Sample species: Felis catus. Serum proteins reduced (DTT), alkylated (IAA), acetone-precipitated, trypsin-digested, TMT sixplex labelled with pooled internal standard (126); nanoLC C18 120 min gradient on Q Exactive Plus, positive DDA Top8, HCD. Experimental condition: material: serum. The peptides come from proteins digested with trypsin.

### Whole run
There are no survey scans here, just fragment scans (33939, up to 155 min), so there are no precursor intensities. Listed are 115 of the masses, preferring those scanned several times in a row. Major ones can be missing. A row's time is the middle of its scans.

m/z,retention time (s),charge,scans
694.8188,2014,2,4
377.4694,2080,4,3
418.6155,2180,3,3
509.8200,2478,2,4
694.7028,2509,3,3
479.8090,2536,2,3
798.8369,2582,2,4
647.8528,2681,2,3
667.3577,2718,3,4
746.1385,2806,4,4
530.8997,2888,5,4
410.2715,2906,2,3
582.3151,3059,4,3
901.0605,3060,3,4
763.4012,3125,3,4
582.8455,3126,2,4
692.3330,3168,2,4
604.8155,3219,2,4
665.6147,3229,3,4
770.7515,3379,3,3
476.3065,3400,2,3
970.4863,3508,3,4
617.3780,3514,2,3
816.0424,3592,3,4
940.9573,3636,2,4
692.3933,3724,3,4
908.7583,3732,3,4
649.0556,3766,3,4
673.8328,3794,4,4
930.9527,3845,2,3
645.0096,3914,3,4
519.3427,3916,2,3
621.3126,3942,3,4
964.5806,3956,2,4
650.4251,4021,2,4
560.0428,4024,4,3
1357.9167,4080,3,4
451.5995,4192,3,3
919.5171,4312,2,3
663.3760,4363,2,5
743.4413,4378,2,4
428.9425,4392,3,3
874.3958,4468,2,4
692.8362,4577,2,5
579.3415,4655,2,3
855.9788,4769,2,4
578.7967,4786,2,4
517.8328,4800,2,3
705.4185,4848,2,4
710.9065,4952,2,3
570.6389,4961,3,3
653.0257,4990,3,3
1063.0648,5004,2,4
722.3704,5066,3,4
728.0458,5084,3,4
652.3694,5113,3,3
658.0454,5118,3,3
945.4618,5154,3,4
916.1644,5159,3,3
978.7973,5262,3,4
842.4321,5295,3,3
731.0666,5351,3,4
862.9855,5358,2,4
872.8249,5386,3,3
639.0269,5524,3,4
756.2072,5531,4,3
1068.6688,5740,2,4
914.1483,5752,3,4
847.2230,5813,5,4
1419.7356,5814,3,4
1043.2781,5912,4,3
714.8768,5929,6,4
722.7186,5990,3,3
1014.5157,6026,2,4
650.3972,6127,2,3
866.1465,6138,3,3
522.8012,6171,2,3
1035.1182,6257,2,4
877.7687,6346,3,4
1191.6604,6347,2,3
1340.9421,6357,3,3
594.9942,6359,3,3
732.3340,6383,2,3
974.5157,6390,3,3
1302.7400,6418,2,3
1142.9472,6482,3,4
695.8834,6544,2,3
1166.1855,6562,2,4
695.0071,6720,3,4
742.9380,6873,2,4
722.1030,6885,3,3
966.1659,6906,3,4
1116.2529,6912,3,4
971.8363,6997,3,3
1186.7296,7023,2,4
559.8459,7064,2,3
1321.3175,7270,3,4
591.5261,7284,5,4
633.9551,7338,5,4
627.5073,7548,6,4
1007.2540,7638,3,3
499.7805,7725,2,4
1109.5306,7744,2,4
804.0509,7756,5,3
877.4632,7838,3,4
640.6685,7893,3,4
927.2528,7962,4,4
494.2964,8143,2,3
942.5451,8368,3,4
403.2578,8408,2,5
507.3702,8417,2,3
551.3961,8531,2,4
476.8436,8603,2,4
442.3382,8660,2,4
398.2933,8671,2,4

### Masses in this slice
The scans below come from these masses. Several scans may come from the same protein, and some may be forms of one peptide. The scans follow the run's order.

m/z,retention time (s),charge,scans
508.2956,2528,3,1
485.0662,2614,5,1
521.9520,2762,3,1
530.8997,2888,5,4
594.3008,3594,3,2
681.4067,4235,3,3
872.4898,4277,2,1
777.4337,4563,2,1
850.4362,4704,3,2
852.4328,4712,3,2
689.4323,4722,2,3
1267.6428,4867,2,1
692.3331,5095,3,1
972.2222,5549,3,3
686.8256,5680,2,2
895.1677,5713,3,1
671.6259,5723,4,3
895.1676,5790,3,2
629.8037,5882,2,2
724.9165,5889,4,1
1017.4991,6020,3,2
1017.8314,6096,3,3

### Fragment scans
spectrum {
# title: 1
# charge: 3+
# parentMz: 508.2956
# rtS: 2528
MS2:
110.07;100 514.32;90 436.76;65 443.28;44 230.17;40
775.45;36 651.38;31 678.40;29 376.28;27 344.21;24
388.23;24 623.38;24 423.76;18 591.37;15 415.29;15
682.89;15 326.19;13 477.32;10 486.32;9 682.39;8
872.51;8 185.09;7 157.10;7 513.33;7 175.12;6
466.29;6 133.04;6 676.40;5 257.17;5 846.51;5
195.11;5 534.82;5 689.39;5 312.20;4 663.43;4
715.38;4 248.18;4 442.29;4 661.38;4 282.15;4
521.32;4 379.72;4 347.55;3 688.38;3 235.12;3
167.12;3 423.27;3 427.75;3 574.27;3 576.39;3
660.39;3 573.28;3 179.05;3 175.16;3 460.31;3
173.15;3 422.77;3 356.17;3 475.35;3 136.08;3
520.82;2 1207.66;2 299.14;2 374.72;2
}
Top candidate: (+229.16)-NVAHPPSNTK(+229.16)
Assignment confidence: almost certain
Lower-ranked matches: -
Source protein: Ig-like domain-containing protein (A0ABI7Y1J8)
Fragment assignments:
  110.07 H immonium
  514.32 b3
  436.76 y6^2+
  443.28 b2
  230.17 cleaved tag
  775.45 y5
  651.38 b4
  678.40 y4
  376.28 y1
  344.21 b1
  388.23 y5^2+
  623.38 a4
  591.37 y3
  415.29 a2
  326.19 b4^2+
  477.32 y2
  486.32 a3
  872.51 y6
  185.09 internal PS
  157.10 internal PS-28
  195.11 internal PP
  661.38 y4-17
  282.15 internal PPS
  379.72 y5-17^2+
  235.12 internal HP
  167.12 internal PP-28
  427.75 y6-18^2+
  660.39 y4-18
  299.14 internal PSN
  374.72 b5^2+

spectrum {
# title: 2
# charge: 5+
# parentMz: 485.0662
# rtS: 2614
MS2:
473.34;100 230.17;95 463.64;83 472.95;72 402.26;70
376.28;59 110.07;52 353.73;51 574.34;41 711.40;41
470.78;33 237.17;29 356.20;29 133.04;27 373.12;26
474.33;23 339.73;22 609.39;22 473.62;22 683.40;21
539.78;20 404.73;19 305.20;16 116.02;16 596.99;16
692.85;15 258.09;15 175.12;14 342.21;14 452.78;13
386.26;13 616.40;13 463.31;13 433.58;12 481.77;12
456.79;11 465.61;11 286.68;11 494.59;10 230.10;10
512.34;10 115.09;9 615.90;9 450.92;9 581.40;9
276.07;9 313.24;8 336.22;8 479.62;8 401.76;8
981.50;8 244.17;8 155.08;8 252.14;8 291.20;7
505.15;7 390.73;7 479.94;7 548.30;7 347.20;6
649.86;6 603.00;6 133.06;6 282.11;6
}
Top candidate: K(+229.16)TDHPPGPK(+229.16)PC(+57.02)DC(+57.02)PK(+229.16)
Assignment confidence: about even
Lower-ranked matches: (+229.16)-KTDHPPGPK(+229.16)PC(+57.02)DC(+57.02)PK(+229.16) [about even]
Source protein: Ig-like domain-containing protein (A0ABI7Y1J8)
Fragment assignments for the leading candidate:
  230.17 cleaved tag
  472.95 b9^3+
  376.28 y1
  110.07 H immonium
  574.34 b3
  711.40 b4
  237.17 y2^2+
  356.20 b4^2+
  133.04 C(cam) immonium
  373.12 internal PC(+57.02)D
  609.39 internal PGPK(+229.16)
  683.40 a4
  404.73 b5^2+
  596.99 b12^3+
  481.77 b7^2+
  512.34 internal GPK(+229.16)
  252.14 internal PPG
  347.20 b4-18^2+

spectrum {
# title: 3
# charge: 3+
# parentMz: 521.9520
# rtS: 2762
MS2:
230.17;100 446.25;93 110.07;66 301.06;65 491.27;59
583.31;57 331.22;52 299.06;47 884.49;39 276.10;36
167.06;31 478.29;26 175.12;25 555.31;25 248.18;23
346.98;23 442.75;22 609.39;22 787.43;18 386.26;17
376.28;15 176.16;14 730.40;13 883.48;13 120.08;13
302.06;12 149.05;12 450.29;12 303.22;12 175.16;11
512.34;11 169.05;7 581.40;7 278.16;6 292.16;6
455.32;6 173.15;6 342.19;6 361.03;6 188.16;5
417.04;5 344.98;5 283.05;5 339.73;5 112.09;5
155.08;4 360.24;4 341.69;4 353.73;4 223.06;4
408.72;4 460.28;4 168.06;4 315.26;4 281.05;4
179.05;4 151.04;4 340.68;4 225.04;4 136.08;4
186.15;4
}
Top candidate: (+229.16)-TDHPPGPK(+229.16)PC(+57.02)
Assignment confidence: almost certain
Lower-ranked matches: -
Source protein: Ig-like domain-containing protein (A0ABI7Y1J8)
Fragment assignments:
  230.17 cleaved tag
  446.25 b2
  110.07 H immonium
  491.27 y7^2+
  583.31 b3
  331.22 b1
  884.49 y6
  276.10 y2
  555.31 a3
  442.75 y6^2+
  609.39 internal PGPK(+229.16)
  787.43 y5
  730.40 y4
  303.22 a1
  512.34 internal GPK(+229.16)
  292.16 b3^2+
  455.32 internal PK(+229.16)
  155.08 internal PG
  408.72 b6-18^2+
  179.05 y1
  340.68 b4^2+

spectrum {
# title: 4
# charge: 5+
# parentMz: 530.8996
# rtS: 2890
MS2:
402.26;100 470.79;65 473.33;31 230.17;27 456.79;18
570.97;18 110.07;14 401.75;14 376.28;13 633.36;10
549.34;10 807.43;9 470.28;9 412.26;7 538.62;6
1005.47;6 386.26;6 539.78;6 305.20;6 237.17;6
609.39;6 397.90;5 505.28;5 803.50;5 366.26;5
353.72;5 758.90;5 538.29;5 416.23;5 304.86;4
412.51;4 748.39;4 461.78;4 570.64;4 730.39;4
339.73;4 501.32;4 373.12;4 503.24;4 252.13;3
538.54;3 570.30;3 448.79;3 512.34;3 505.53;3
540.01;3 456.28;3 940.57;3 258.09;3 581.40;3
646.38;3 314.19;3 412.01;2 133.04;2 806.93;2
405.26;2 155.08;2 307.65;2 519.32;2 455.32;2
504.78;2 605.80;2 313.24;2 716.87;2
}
Top candidate: (+229.16)-K(+229.16)TDHPPGPK(+229.16)PC(+57.02)DC(+57.02)PK(+229.16)
Assignment confidence: almost certain
Lower-ranked matches: -
Source protein: Ig-like domain-containing protein (A0ABI7Y1J8)
Fragment assignments:
  402.26 b3^2+
  470.79 b4^2+
  473.33 y2
  230.17 cleaved tag
  570.97 y11^3+
  110.07 H immonium
  376.28 y1
  633.36 y3
  549.34 b9^3+
  807.43 y10^2+
  538.62 y10^3+
  1005.47 y6
  237.17 y2^2+
  609.39 internal PGPK(+229.16)
  397.90 b7^3+
  803.50 b3
  758.90 y9^2+
  748.39 y4
  461.78 b4-18^2+
  730.39 y8^2+
  373.12 internal PC(+57.02)D
  503.24 y6^2+
  252.13 internal PPG
  512.34 internal GPK(+229.16)
  940.57 b4
  258.09 internal PC(+57.02)
  314.19 b4^3+
  133.04 C(cam) immonium
  155.08 internal PG
  519.32 b5^2+
  455.32 y2-18

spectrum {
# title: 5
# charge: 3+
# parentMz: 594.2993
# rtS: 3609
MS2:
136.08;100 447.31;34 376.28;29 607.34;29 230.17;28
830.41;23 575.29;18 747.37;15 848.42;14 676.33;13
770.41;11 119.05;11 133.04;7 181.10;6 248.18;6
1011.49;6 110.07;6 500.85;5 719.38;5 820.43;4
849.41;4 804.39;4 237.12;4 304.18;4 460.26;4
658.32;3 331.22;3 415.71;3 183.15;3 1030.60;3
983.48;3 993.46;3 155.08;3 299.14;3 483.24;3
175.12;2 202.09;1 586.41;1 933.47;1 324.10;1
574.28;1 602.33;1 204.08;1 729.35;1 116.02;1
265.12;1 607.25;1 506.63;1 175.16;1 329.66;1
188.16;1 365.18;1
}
Top candidate: (+229.16)-TEDTATYYC(+57.02)AK(+229.16)
Assignment confidence: almost certain
Lower-ranked matches: -
Source protein: Ig-like domain-containing protein (A0ABI7Y1J8)
Fragment assignments:
  136.08 Y immonium
  447.31 y2
  376.28 y1
  607.34 y3
  230.17 cleaved tag
  830.41 b6-18
  575.29 b3
  747.37 b5
  848.42 b6
  676.33 b4
  770.41 y4
  133.04 C(cam) immonium
  1011.49 b7
  719.38 a5
  820.43 a6
  237.12 internal TY-28
  304.18 y3^2+
  460.26 b2
  658.32 b4-18
  331.22 b1
  933.47 y5
  324.10 internal YC(+57.02)
  265.12 internal TY

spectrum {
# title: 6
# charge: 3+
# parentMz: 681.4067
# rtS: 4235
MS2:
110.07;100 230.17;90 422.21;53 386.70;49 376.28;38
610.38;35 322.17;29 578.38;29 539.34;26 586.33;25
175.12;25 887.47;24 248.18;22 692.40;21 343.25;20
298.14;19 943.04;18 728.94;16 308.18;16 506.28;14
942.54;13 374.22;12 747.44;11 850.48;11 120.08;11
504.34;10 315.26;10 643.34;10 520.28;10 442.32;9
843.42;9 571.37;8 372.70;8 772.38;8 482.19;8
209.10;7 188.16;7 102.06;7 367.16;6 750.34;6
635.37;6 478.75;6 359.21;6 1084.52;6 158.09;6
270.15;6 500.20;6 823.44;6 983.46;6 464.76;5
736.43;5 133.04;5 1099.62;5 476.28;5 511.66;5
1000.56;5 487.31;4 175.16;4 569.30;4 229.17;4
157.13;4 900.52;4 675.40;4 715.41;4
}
Top candidate: (+229.16)-LVESGGDLVK(+229.16)PGGSLR
Assignment confidence: almost certain
Lower-ranked matches: -
Source protein: Ig-like domain-containing protein (A0ABI7Y1J8)
Fragment assignments:
  230.17 cleaved tag
  578.38 y9^2+
  586.33 y6
  175.12 y1
  887.47 b7
  343.25 b1
  728.94 b10^2+
  850.48 y15^2+
  315.26 a1
  442.32 b2
  571.37 b3
  102.06 E immonium
  158.09 y1-17
  736.43 y13^2+
  1099.62 b9
  1000.56 b8
  569.30 y6-17
  675.40 parent-18^3+

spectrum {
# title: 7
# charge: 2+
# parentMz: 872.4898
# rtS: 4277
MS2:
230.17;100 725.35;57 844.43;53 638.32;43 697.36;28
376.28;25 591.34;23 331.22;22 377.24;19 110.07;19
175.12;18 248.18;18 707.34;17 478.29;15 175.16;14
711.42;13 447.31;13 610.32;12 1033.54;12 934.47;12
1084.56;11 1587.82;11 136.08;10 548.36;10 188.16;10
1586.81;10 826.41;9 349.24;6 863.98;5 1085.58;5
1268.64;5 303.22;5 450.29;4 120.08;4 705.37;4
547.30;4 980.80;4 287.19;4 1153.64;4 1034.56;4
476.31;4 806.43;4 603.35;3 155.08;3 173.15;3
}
Top candidate: (+229.16)-FVDNTQVYTAK(+229.16)
Assignment confidence: almost certain
Lower-ranked matches: -
Source protein: Ig-like domain-containing protein (A0ABI7Y1J8)
Fragment assignments:
  230.17 cleaved tag
  376.28 y1
  591.34 b3
  377.24 b1
  711.42 y4
  447.31 y2
  1033.54 b7
  934.47 b6
  136.08 Y immonium
  548.36 y3
  349.24 a1
  863.98 parent-17^2+
  1268.64 y9
  120.08 F immonium
  705.37 b4
  1153.64 y8
  476.31 b2
  806.43 b5

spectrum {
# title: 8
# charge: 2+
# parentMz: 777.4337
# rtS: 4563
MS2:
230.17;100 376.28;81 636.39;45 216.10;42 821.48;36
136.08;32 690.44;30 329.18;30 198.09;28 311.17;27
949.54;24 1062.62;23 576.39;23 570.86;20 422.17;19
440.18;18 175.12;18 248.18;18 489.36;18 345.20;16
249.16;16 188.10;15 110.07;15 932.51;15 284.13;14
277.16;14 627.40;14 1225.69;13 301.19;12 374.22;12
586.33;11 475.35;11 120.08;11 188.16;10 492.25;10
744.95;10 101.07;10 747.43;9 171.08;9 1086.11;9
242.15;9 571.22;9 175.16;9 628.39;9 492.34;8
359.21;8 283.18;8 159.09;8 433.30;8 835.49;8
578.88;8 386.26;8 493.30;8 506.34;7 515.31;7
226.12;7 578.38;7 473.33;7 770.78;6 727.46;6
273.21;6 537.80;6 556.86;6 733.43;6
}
Top candidate: NTLYLQMNSLK(+229.16)
Assignment confidence: about even
Lower-ranked matches: NTIYLQMNSLK(+229.16) [about even]
Source protein: Ig-like domain-containing protein (A0ABI7Y1J8)
Fragment assignments for the leading candidate:
  230.17 cleaved tag
  376.28 y1
  216.10 b2
  821.48 y5
  136.08 Y immonium
  690.44 y4
  329.18 b3
  198.09 b2-18
  311.17 b3-18
  949.54 y6
  1062.62 y7
  576.39 y3
  489.36 y2
  249.16 internal LY-28
  188.10 a2
  932.51 y6-17
  277.16 internal LY
  1225.69 y8
  301.19 a3
  492.25 b4
  101.07 Q immonium
  242.15 internal LQ

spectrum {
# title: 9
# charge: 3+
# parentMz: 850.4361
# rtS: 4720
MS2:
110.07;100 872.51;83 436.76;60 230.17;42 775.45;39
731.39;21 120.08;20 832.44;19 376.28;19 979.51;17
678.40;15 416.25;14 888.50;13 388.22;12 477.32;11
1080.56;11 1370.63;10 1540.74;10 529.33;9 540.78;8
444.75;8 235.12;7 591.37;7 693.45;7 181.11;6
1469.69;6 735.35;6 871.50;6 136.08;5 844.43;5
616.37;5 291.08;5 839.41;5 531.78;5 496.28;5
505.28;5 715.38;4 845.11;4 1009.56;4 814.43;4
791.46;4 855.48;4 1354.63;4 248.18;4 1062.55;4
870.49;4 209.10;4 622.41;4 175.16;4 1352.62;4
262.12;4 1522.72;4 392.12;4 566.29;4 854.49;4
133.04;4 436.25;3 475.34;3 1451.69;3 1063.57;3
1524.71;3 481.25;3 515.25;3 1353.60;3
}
Top candidate: (+229.16)-WLSETFTC(+57.02)N(+0.98)VAHPPSNTK(+229.16) with an M+1 precursor
Assignment confidence: highly likely
Lower-ranked matches: -
Source protein: Ig-like domain-containing protein (A0ABI7Y1J8)
Fragment assignments:
  110.07 H immonium
  872.51 y6
  436.76 y6^2+
  230.17 cleaved tag
  775.45 y5
  120.08 F immonium
  376.28 y1
  678.40 y4
  416.25 b1
  477.32 y2
  529.33 b2
  235.12 internal HP
  591.37 y3
  181.11 internal AH-28
  844.43 parent-17^3+
  616.37 b3
  496.28 y7-18^2+
  505.28 y7^2+
  1009.56 y7
  855.48 y6-17
  209.10 internal AH
  1522.72 b11-17
  854.49 y6-18
  133.04 C(cam) immonium
  1063.57 y8-17

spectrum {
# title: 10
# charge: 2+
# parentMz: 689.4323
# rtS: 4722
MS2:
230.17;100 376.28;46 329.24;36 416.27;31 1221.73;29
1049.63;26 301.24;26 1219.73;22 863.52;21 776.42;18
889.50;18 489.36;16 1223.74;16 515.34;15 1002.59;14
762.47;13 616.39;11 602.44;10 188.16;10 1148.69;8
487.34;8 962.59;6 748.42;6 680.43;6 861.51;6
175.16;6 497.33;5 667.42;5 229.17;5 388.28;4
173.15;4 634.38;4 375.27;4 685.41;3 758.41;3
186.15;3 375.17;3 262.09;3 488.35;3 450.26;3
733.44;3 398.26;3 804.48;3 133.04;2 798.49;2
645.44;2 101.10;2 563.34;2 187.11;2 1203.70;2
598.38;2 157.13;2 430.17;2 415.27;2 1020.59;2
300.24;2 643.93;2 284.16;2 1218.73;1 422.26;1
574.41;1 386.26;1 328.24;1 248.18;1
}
Top candidate: (+229.16)-VSVTC(+57.02)LIK(+229.16)
Assignment confidence: almost certain
Lower-ranked matches: -
Source protein: a variant or close relative of Ig-like domain-containing protein (A0ABI7Y1J8)
Fragment assignments:
  230.17 cleaved tag
  376.28 y1
  329.24 b1
  416.27 b2
  1049.63 y7
  301.24 a1
  863.52 y5
  776.42 b5
  889.50 b6
  489.36 y2
  515.34 b3
  1002.59 b7
  762.47 y4
  616.39 b4
  602.44 y3
  487.34 a3
  962.59 y6
  748.42 a5
  680.43 parent-18^2+
  861.51 a6
  497.33 b3-18
  388.28 a2
  758.41 b5-18
  375.17 internal TC(+57.02)L
  262.09 internal TC(+57.02)
  398.26 b2-18
  133.04 C(cam) immonium
  187.11 internal SV
  598.38 b4-18
Further peaks fit a co-eluting peptide: (+229.16)-GYLAVAVVK(+229.16), 2+, precursor 689.45. Ions: b2 450.26, b3 563.34, y3 574.41, b4 634.38, b5 733.44, b6 804.48

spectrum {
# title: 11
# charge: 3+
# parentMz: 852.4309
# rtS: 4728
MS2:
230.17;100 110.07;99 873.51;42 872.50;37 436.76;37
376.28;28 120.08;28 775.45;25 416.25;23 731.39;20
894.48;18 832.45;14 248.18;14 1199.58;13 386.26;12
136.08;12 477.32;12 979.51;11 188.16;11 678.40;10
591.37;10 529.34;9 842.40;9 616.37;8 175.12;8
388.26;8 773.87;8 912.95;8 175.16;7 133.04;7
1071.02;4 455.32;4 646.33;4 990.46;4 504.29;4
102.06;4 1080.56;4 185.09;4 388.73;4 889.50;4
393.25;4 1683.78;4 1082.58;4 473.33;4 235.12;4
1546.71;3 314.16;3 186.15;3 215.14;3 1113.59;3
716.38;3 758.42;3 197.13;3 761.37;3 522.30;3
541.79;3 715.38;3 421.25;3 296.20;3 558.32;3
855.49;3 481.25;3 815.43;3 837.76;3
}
Top candidate: no peptide assigned

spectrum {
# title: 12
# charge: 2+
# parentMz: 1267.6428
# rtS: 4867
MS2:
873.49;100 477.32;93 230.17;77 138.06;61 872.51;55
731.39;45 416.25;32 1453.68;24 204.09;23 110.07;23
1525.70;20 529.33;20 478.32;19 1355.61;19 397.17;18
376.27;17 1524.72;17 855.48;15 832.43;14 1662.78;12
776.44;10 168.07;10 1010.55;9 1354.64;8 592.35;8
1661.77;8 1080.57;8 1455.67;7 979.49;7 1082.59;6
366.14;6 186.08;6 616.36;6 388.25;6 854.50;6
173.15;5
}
Top candidate: (+229.16)-WLSDTFTC(+57.02)NVAHPPSN(+0.98)TK(+229.16)
Assignment confidence: almost certain
Lower-ranked matches: -
Source protein: a variant or close relative of Ig-like domain-containing protein (A0ABI7Y1J8)
Fragment assignments:
  873.49 y6
  477.32 y2
  230.17 cleaved tag
  731.39 b4
  416.25 b1
  1453.68 b10
  110.07 H immonium
  529.33 b2
  397.17 internal PPSN(+0.98)
  376.27 y1
  1524.72 b11
  855.48 y6-18
  832.43 b5
  1662.78 b12 M+1
  776.44 y5
  1010.55 y7
  1354.64 b9
  592.35 y3
  1661.77 b12
  1080.57 b7
  979.49 b6
  616.36 b3
  388.25 a1

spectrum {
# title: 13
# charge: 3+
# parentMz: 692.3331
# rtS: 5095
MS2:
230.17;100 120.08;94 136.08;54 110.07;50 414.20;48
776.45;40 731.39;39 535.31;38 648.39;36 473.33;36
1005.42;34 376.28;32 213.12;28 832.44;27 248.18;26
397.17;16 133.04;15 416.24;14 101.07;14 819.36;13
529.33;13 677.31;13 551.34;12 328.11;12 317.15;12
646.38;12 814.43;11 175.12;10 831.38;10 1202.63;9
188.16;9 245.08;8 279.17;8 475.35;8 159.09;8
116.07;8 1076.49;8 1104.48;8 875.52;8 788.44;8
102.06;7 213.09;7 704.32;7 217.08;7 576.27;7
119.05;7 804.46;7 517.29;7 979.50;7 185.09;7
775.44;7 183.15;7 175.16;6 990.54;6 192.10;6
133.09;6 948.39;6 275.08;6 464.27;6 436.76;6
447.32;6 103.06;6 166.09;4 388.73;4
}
Compared with scan 12, the neutral mass is about 459.29 Da lighter. The peaks in common include that scan's b2, b4, b5 and b6. Moved by the same mass: that scan's y5 to 317.15 (y3 here), y6 to 414.20 (y4 here).
Top candidate: (+229.16)-WLSDTFTC(+57.02)NVAHPPSN
Assignment confidence: highly likely
Lower-ranked matches: -
Source protein: a variant or close relative of Ig-like domain-containing protein (A0ABI7Y1J8)
Fragment assignments:
  230.17 cleaved tag
  120.08 F immonium
  110.07 H immonium
  414.20 y4
  731.39 b4
  832.44 b5
  397.17 y4-17
  133.04 C(cam) immonium
  529.33 b2
  317.15 y3
  814.43 b5-18
  159.09 W immonium
  979.50 b6

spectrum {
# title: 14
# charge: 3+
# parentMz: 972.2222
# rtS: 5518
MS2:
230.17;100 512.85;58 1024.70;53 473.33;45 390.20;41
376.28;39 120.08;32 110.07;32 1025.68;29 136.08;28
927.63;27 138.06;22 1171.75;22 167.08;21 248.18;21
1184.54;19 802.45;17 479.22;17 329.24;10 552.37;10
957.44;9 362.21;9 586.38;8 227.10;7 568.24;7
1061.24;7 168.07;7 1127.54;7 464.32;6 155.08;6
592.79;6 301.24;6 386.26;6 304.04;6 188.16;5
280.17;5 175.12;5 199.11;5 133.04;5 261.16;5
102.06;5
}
Top candidate: (+229.16)-C(+57.02)PPPEM(+15.99)LGGPSIFIFPPK(+229.16)PK(+229.16) with an M+2 precursor
Assignment confidence: highly likely
Lower-ranked matches: -
Source protein: Ig-like domain-containing protein (A0ABI7Y1J8)
Fragment assignments:
  230.17 cleaved tag
  512.85 y5^2+
  1024.70 y5
  473.33 y2
  390.20 b1
  376.28 y1
  120.08 F immonium
  927.63 y4
  1171.75 y6
  552.37 internal PPK(+229.16)
  957.44 b6
  362.21 a1
  586.38 y6^2+
  227.10 internal PE
  568.24 internal PPPEM(+15.99)
  1127.54 b8
  464.32 y4^2+
  155.08 internal GP
  199.11 internal PE-28
  133.04 C(cam) immonium
  261.16 internal IF
  102.06 E immonium

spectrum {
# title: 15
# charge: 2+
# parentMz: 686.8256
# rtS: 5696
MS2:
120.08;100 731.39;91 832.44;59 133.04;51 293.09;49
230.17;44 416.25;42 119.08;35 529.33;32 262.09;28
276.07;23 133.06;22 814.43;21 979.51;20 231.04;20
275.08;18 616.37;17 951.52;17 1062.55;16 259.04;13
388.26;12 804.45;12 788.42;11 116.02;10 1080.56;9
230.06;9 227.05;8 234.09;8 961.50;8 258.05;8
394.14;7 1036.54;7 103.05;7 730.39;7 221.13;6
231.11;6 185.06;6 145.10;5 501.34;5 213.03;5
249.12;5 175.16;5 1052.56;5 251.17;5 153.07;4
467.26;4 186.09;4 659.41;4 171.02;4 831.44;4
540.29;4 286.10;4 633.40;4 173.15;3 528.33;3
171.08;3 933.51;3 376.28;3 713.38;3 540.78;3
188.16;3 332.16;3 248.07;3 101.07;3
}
Against scan 13, the neutral mass is about 702.34 Da lighter. Recurring here: that scan's b2, b4, b5 and b6.
Top candidate: (+229.16)-WLSDTFTC(+57.02)N
Assignment confidence: almost certain
Lower-ranked matches: -
Source protein: a variant or close relative of Ig-like domain-containing protein (A0ABI7Y1J8)
Fragment assignments:
  120.08 F immonium
  731.39 b4
  832.44 b5
  133.04 C(cam) immonium
  293.09 y2
  230.17 cleaved tag
  416.25 b1
  529.33 b2
  262.09 internal TC(+57.02)
  276.07 y2-17
  133.06 y1
  814.43 b5-18
  979.51 b6
  275.08 y2-18
  616.37 b3
  951.52 a6
  1062.55 b7-18
  388.26 a1
  804.45 a5
  1080.56 b7
  234.09 internal TC(+57.02)-28
  961.50 b6-18
  394.14 y3
  221.13 internal TF-28
  231.11 internal TF-18
  501.34 a2
  249.12 internal TF
  1052.56 a7
  713.38 b4-18

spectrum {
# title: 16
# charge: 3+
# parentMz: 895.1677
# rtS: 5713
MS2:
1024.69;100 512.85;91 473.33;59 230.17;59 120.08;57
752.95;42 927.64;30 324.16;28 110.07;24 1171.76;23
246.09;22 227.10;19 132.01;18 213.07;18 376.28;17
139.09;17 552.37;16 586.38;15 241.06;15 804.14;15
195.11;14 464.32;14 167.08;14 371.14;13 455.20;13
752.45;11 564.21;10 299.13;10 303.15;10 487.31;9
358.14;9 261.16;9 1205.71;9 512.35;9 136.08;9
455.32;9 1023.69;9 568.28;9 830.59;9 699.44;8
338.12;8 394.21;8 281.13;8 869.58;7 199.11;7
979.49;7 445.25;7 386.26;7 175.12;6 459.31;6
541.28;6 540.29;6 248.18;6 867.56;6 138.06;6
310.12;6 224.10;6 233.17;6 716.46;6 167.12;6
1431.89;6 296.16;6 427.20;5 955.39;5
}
Top candidate: C(+57.02)PPPEM(+15.99)LGGPSIFIFPPK(+229.16)PK(+229.16)
Assignment confidence: more likely than not
Lower-ranked matches: C(+57.02)P(+15.99)PPEMLGGPSIFIFPPK(+229.16)PK(+229.16) [less likely]
Source protein: Ig-like domain-containing protein (A0ABI7Y1J8), if the peptide is right
Fragment assignments for the leading candidate:
  1024.69 y5
  512.85 y5^2+
  473.33 y2
  230.17 cleaved tag
  120.08 F immonium
  927.64 y4
  324.16 internal PPE
  1171.76 y6
  227.10 internal PE
  376.28 y1
  552.37 internal PPK(+229.16)
  586.38 y6^2+
  195.11 internal PP
  464.32 y4^2+
  299.13 internal GGPS
  261.16 internal IF
  455.32 y2-18
  830.59 y3
  699.44 internal FPPK(+229.16)
  199.11 internal PE-28
  445.25 internal PSIF
  233.17 internal IF-28
  716.46 y8^2+
  167.12 internal PP-28
  955.39 b9

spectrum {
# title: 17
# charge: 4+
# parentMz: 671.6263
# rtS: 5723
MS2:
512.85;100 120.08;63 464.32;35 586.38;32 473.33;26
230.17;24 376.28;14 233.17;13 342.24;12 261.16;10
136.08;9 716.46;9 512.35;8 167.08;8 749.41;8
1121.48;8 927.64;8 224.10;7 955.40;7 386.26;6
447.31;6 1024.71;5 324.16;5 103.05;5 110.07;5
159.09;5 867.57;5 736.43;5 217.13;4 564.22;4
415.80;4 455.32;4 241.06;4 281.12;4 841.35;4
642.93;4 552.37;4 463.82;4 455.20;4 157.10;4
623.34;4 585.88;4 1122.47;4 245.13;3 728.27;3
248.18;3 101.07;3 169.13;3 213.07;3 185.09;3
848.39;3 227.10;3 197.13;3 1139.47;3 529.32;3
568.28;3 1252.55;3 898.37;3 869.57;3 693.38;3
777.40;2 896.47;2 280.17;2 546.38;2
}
Top candidate: C(+57.02)PPPEM(+15.99)LGGPSIFIFPPK(+229.16)PK(+229.16)
Assignment confidence: highly likely
Lower-ranked matches: -
Source protein: Ig-like domain-containing protein (A0ABI7Y1J8)
Fragment assignments:
  512.85 y5^2+
  120.08 F immonium
  464.32 y4^2+
  586.38 y6^2+
  473.33 y2
  230.17 cleaved tag
  376.28 y1
  233.17 internal IF-28
  342.24 y5^3+
  261.16 internal IF
  716.46 y8^2+
  167.08 internal PS-18
  1121.48 b11-18
  927.64 y4
  955.40 b9
  324.16 internal PPE
  217.13 internal FP-28
  415.80 y3^2+
  455.32 y2-18
  841.35 b7
  642.93 y7^2+
  552.37 internal PPK(+229.16)
  157.10 internal PS-28
  245.13 internal FP
  728.27 b6
  185.09 internal PS
  227.10 internal PE
  1139.47 b11
  1252.55 b12
  898.37 b8

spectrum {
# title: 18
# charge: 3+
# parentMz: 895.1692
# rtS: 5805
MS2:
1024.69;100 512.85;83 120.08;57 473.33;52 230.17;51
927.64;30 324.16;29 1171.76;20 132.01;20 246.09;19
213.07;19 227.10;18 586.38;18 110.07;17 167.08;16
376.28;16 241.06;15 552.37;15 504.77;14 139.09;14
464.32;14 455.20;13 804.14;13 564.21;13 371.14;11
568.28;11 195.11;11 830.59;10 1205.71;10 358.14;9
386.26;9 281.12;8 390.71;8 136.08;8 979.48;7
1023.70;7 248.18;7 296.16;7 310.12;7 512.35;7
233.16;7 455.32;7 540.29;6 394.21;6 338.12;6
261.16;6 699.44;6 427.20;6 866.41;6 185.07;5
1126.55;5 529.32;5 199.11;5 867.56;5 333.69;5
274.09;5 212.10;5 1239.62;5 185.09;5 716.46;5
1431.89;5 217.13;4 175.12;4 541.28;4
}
Top candidate: C(+57.02)P(+15.99)PPEMLGGPSIFIFPPK(+229.16)PK(+229.16)
Assignment confidence: about even
Lower-ranked matches: C(+57.02)PPPEM(+15.99)LGGPSIFIFPPK(+229.16)PK(+229.16) [about even]
Source protein: Ig-like domain-containing protein (A0ABI7Y1J8), if the peptide is right
Fragment assignments for the leading candidate:
  1024.69 y5
  512.85 y5^2+
  120.08 F immonium
  473.33 y2
  230.17 cleaved tag
  927.64 y4
  324.16 internal PPE
  1171.76 y6
  246.09 a2
  227.10 internal PE
  586.38 y6^2+
  167.08 internal PS-18
  376.28 y1
  552.37 internal PPK(+229.16)
  464.32 y4^2+
  455.20 internal PPEM
  804.14 y18^3+
  371.14 b3
  568.28 internal PPEML
  195.11 internal PP
  830.59 y3
  1205.71 y18^2+
  358.14 internal PEM
  233.16 internal IF-28
  455.32 y2-18
  261.16 internal IF
  699.44 internal FPPK(+229.16)
  199.11 internal PE-28
  274.09 b2
  212.10 internal GGP
  185.09 internal PS
  716.46 y8^2+

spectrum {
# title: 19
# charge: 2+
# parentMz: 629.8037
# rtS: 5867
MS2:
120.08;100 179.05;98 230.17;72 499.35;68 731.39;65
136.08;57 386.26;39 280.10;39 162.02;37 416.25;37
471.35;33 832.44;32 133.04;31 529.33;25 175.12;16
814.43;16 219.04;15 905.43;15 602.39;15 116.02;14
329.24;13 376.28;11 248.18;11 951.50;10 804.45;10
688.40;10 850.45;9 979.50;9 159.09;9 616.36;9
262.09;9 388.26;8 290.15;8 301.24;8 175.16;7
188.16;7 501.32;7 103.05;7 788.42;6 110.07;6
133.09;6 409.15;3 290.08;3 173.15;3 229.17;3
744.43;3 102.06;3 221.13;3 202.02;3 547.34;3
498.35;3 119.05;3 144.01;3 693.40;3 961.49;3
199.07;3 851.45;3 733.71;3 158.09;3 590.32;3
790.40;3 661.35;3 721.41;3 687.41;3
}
Compared with scan 15, the neutral mass is about 114.04 Da lighter. The peaks in common include scan 15's b1, b2, b3, b4 and b5. Shifted by that mass: scan 15's y2 to 179.05 (y1 here), y3 to 280.10 (y2 here).
Top candidate: (+229.16)-WLSDTFTC(+57.02)
Assignment confidence: almost certain
Lower-ranked matches: -
Source protein: a variant or close relative of Ig-like domain-containing protein (A0ABI7Y1J8)
Fragment assignments:
  120.08 F immonium
  179.05 y1
  230.17 cleaved tag
  731.39 b4
  280.10 y2
  416.25 b1
  832.44 b5
  133.04 C(cam) immonium
  529.33 b2
  814.43 b5-18
  159.09 W immonium
  616.36 b3
  262.09 y2-18
  388.26 a1
  409.15 y3-18
  961.49 b6-18

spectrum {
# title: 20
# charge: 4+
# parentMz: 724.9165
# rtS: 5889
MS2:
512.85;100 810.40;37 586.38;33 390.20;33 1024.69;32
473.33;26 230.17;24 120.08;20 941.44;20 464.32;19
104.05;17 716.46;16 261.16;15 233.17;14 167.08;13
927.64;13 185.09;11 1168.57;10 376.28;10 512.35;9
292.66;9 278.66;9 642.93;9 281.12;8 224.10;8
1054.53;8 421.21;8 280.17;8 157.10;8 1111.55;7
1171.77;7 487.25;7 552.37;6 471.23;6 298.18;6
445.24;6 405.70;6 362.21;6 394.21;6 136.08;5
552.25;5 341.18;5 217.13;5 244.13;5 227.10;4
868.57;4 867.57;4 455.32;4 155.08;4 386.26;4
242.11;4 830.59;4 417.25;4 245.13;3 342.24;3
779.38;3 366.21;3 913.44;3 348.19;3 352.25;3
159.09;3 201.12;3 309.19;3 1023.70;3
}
Relative to scan 17, this peptide measures about 213.16 Da heavier. Recurring here: scan 17's y2, y4, y4^2+, y5^2+, y5^3+, y6^2+, y7^2+ and y8^2+. Moved by the same mass: scan 17's b6 to 941.44, b7 to 1054.53, b8 to 1111.55, b9 to 1168.57.
Top candidate: (+229.16)-C(+57.02)PPPEMLGGPSIFIFPPK(+229.16)PK(+229.16)
Assignment confidence: almost certain
Lower-ranked matches: -
Source protein: Ig-like domain-containing protein (A0ABI7Y1J8)
Fragment assignments:
  512.85 y5^2+
  810.40 b5
  586.38 y6^2+
  390.20 b1
  1024.69 y5
  473.33 y2
  230.17 cleaved tag
  120.08 F immonium
  941.44 b6
  464.32 y4^2+
  104.05 M immonium
  716.46 y8^2+
  261.16 internal IF
  233.17 internal IF-28
  167.08 internal PS-18
  927.64 y4
  185.09 internal PS
  1168.57 b9
  376.28 y1
  642.93 y7^2+
  224.10 internal GPS-18
  1054.53 b7
  421.21 internal PPPE
  280.17 internal PSI-18
  157.10 internal PS-28
  1111.55 b8
  1171.77 y6
  487.25 b2
  552.37 internal PPK(+229.16)
  471.23 internal PEML
  298.18 internal PSI
  445.24 internal PSIF
  362.21 a1
  552.25 internal PPPEM
  217.13 internal FP-28
  227.10 internal PE
  455.32 y2-18
  155.08 internal GP
  242.11 internal GPS
  830.59 y3
  245.13 internal FP
  342.24 y5^3+
  913.44 a6
  348.19 internal SIF
  201.12 internal SI

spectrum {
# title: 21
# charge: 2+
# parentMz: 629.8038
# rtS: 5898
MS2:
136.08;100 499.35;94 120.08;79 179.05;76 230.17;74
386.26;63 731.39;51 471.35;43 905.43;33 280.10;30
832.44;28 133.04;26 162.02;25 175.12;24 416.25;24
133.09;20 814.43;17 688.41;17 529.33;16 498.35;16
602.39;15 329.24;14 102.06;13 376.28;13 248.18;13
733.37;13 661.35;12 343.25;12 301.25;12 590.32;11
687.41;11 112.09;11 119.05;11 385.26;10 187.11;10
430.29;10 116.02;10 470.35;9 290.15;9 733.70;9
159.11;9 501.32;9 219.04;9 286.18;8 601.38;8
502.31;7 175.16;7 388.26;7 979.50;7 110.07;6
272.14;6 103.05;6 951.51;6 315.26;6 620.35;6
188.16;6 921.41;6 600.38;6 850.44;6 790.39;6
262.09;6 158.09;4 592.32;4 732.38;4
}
The same precursor as scan 19. Recurring here: that scan's b1, b2, b4, b5, y1 and y2.
Top candidate: (+229.16)-WLSDTFTC(+57.02)
Assignment confidence: almost certain
Lower-ranked matches: -
Source protein: a variant or close relative of Ig-like domain-containing protein (A0ABI7Y1J8)
Fragment assignments:
  120.08 F immonium
  179.05 y1
  230.17 cleaved tag
  731.39 b4
  280.10 y2
  832.44 b5
  133.04 C(cam) immonium
  416.25 b1
  814.43 b5-18
  529.33 b2
  388.26 a1
  979.50 b6
  951.51 a6
  262.09 y2-18

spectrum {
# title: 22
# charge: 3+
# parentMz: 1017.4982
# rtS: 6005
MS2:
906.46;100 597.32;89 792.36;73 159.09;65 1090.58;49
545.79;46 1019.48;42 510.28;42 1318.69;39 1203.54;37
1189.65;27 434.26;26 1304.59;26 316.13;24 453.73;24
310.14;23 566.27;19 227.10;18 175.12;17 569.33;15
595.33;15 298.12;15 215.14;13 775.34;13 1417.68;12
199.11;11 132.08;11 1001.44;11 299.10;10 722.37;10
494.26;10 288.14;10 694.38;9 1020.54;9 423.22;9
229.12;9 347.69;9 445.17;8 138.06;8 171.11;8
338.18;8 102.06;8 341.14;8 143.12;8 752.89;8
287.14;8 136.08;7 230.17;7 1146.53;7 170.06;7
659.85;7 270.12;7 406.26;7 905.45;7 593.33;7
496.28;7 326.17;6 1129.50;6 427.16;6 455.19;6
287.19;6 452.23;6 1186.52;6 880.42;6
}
Top candidate: (+229.16)-GFYPPDIAVEWEITGQPEPENNYR
Assignment confidence: almost certain
Lower-ranked matches: -
Source protein: a variant or close relative of Ig-like domain-containing protein (A0ABI7Y1J8)
Fragment assignments:
  906.46 b6
  597.32 b3
  792.36 y6
  159.09 W immonium
  1090.58 b8
  1318.69 b10
  1203.54 y10
  1189.65 b9
  434.26 b2
  1304.59 y11
  316.13 internal EW
  310.14 internal PPD
  566.27 y4
  227.10 internal PE
  175.12 y1
  569.33 a3
  298.12 internal EW-18
  215.14 internal IT
  775.34 y6-17
  1417.68 y12
  199.11 internal PE-28
  1001.44 y8-17
  494.26 internal PPDIA
  288.14 internal EW-28
  694.38 b4
  423.22 internal PPDI
  229.12 internal DI
  445.17 internal EWE
  171.11 internal AV
  338.18 y2
  102.06 E immonium
  341.14 internal PEN
  143.12 internal AV-28
  287.14 internal TGQ
  136.08 Y immonium
  230.17 cleaved tag
  1146.53 y9
  406.26 a2
  593.33 internal PPDIAV
  496.28 internal PDIAV
  326.17 internal PDI
  1129.50 y9-17
  427.16 internal EWE-18
  455.19 internal PENN
  287.19 b1
  452.23 y3
  1186.52 y10-17

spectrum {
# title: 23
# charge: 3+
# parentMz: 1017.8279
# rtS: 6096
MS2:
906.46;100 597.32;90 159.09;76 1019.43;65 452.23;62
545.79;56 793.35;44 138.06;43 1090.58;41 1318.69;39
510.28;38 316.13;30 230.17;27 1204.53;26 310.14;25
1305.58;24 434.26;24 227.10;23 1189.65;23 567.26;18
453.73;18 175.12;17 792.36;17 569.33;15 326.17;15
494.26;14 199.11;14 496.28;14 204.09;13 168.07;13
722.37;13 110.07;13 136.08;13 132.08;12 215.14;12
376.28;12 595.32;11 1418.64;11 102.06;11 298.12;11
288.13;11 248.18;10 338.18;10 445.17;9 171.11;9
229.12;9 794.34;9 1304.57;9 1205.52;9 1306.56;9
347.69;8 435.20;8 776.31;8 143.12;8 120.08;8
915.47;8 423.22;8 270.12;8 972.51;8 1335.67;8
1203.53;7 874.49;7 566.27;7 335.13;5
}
Against scan 22, this peptide measures about 0.99 Da heavier. Shared peaks include scan 22's b3, b6, b8, b9, b10, y1, y2 and y3. Shifted by that mass: scan 22's y4 to 567.26, y6 to 793.35, y10 to 1204.53, y11 to 1305.58.
Top candidate: (+229.16)-GFYPPDIAVEWEITGQPEPEN(+0.98)NYR
Assignment confidence: almost certain
Lower-ranked matches: -
Source protein: a variant or close relative of Ig-like domain-containing protein (A0ABI7Y1J8)
Fragment assignments:
  906.46 b6
  597.32 b3
  159.09 W immonium
  452.23 y3
  793.35 y6
  1090.58 b8
  1318.69 b10
  316.13 internal EW
  230.17 cleaved tag
  1204.53 y10
  310.14 internal PPD
  1305.58 y11
  434.26 b2
  227.10 internal PE
  1189.65 b9
  567.26 y4
  175.12 y1
  569.33 a3
  326.17 internal PDI
  494.26 internal PPDIA
  199.11 internal PE-28
  496.28 internal PDIAV
  136.08 Y immonium
  215.14 internal IT
  102.06 E immonium
  298.12 internal EW-18
  288.13 internal EW-28
  338.18 y2
  445.17 internal EWE
  171.11 internal AV
  229.12 internal DI
  435.20 y3-17
  776.31 y6-17
  143.12 internal AV-28
  120.08 F immonium
  423.22 internal PPDI

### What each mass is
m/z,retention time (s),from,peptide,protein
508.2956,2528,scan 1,(+229.16)-NVAHPPSNTK(+229.16),Ig-like domain-containing protein (A0ABI7Y1J8)
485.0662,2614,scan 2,K(+229.16)TDHPPGPK(+229.16)PC(+57.02)DC(+57.02)PK(+229.16) (site uncertain),Ig-like domain-containing protein (A0ABI7Y1J8)
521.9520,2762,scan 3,(+229.16)-TDHPPGPK(+229.16)PC(+57.02),Ig-like domain-containing protein (A0ABI7Y1J8)
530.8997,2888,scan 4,(+229.16)-K(+229.16)TDHPPGPK(+229.16)PC(+57.02)DC(+57.02)PK(+229.16),Ig-like domain-containing protein (A0ABI7Y1J8)
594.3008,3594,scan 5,(+229.16)-TEDTATYYC(+57.02)AK(+229.16),Ig-like domain-containing protein (A0ABI7Y1J8)
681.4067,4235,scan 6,(+229.16)-LVESGGDLVK(+229.16)PGGSLR,Ig-like domain-containing protein (A0ABI7Y1J8)
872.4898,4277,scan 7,(+229.16)-FVDNTQVYTAK(+229.16),Ig-like domain-containing protein (A0ABI7Y1J8)
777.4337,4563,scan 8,NTLYLQMNSLK(+229.16) (I or L uncertain),Ig-like domain-containing protein (A0ABI7Y1J8)
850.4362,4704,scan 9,(+229.16)-WLSETFTC(+57.02)N(+0.98)VAHPPSNTK(+229.16) with an M+1 precursor,Ig-like domain-containing protein (A0ABI7Y1J8)
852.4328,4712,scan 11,unlabelled,-
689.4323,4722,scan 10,(+229.16)-VSVTC(+57.02)LIK(+229.16),a variant or close relative of Ig-like domain-containing protein (A0ABI7Y1J8)
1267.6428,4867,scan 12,(+229.16)-WLSDTFTC(+57.02)NVAHPPSN(+0.98)TK(+229.16),a variant or close relative of Ig-like domain-containing protein (A0ABI7Y1J8)
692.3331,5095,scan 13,(+229.16)-WLSDTFTC(+57.02)NVAHPPSN,a variant or close relative of Ig-like domain-containing protein (A0ABI7Y1J8)
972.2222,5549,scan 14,(+229.16)-C(+57.02)PPPEM(+15.99)LGGPSIFIFPPK(+229.16)PK(+229.16) with an M+2 precursor,Ig-like domain-containing protein (A0ABI7Y1J8)
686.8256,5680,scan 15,(+229.16)-WLSDTFTC(+57.02)N,a variant or close relative of Ig-like domain-containing protein (A0ABI7Y1J8)
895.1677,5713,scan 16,C(+57.02)PPPEM(+15.99)LGGPSIFIFPPK(+229.16)PK(+229.16) (uncertain),"Ig-like domain-containing protein (A0ABI7Y1J8), if the peptide is right"
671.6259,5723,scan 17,C(+57.02)PPPEM(+15.99)LGGPSIFIFPPK(+229.16)PK(+229.16),Ig-like domain-containing protein (A0ABI7Y1J8)
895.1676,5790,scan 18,C(+57.02)P(+15.99)PPEMLGGPSIFIFPPK(+229.16)PK(+229.16) (only a guess),"Ig-like domain-containing protein (A0ABI7Y1J8), if the peptide is right"
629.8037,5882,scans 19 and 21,(+229.16)-WLSDTFTC(+57.02),a variant or close relative of Ig-like domain-containing protein (A0ABI7Y1J8)
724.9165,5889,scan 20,(+229.16)-C(+57.02)PPPEMLGGPSIFIFPPK(+229.16)PK(+229.16),Ig-like domain-containing protein (A0ABI7Y1J8)
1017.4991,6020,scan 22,(+229.16)-GFYPPDIAVEWEITGQPEPENNYR,a variant or close relative of Ig-like domain-containing protein (A0ABI7Y1J8)
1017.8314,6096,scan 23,(+229.16)-GFYPPDIAVEWEITGQPEPEN(+0.98)NYR,a variant or close relative of Ig-like domain-containing protein (A0ABI7Y1J8)

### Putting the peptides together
- Scans 1, 2, 3, 4, 5, 6, 7, 8, 9, 10, 12, 13, 14, 15, 17, 19, 20, 21, 22 and 23: 15 peptides of Ig-like domain-containing protein (A0ABI7Y1J8) or of its close relatives. Scans 16 and 18 may belong here too.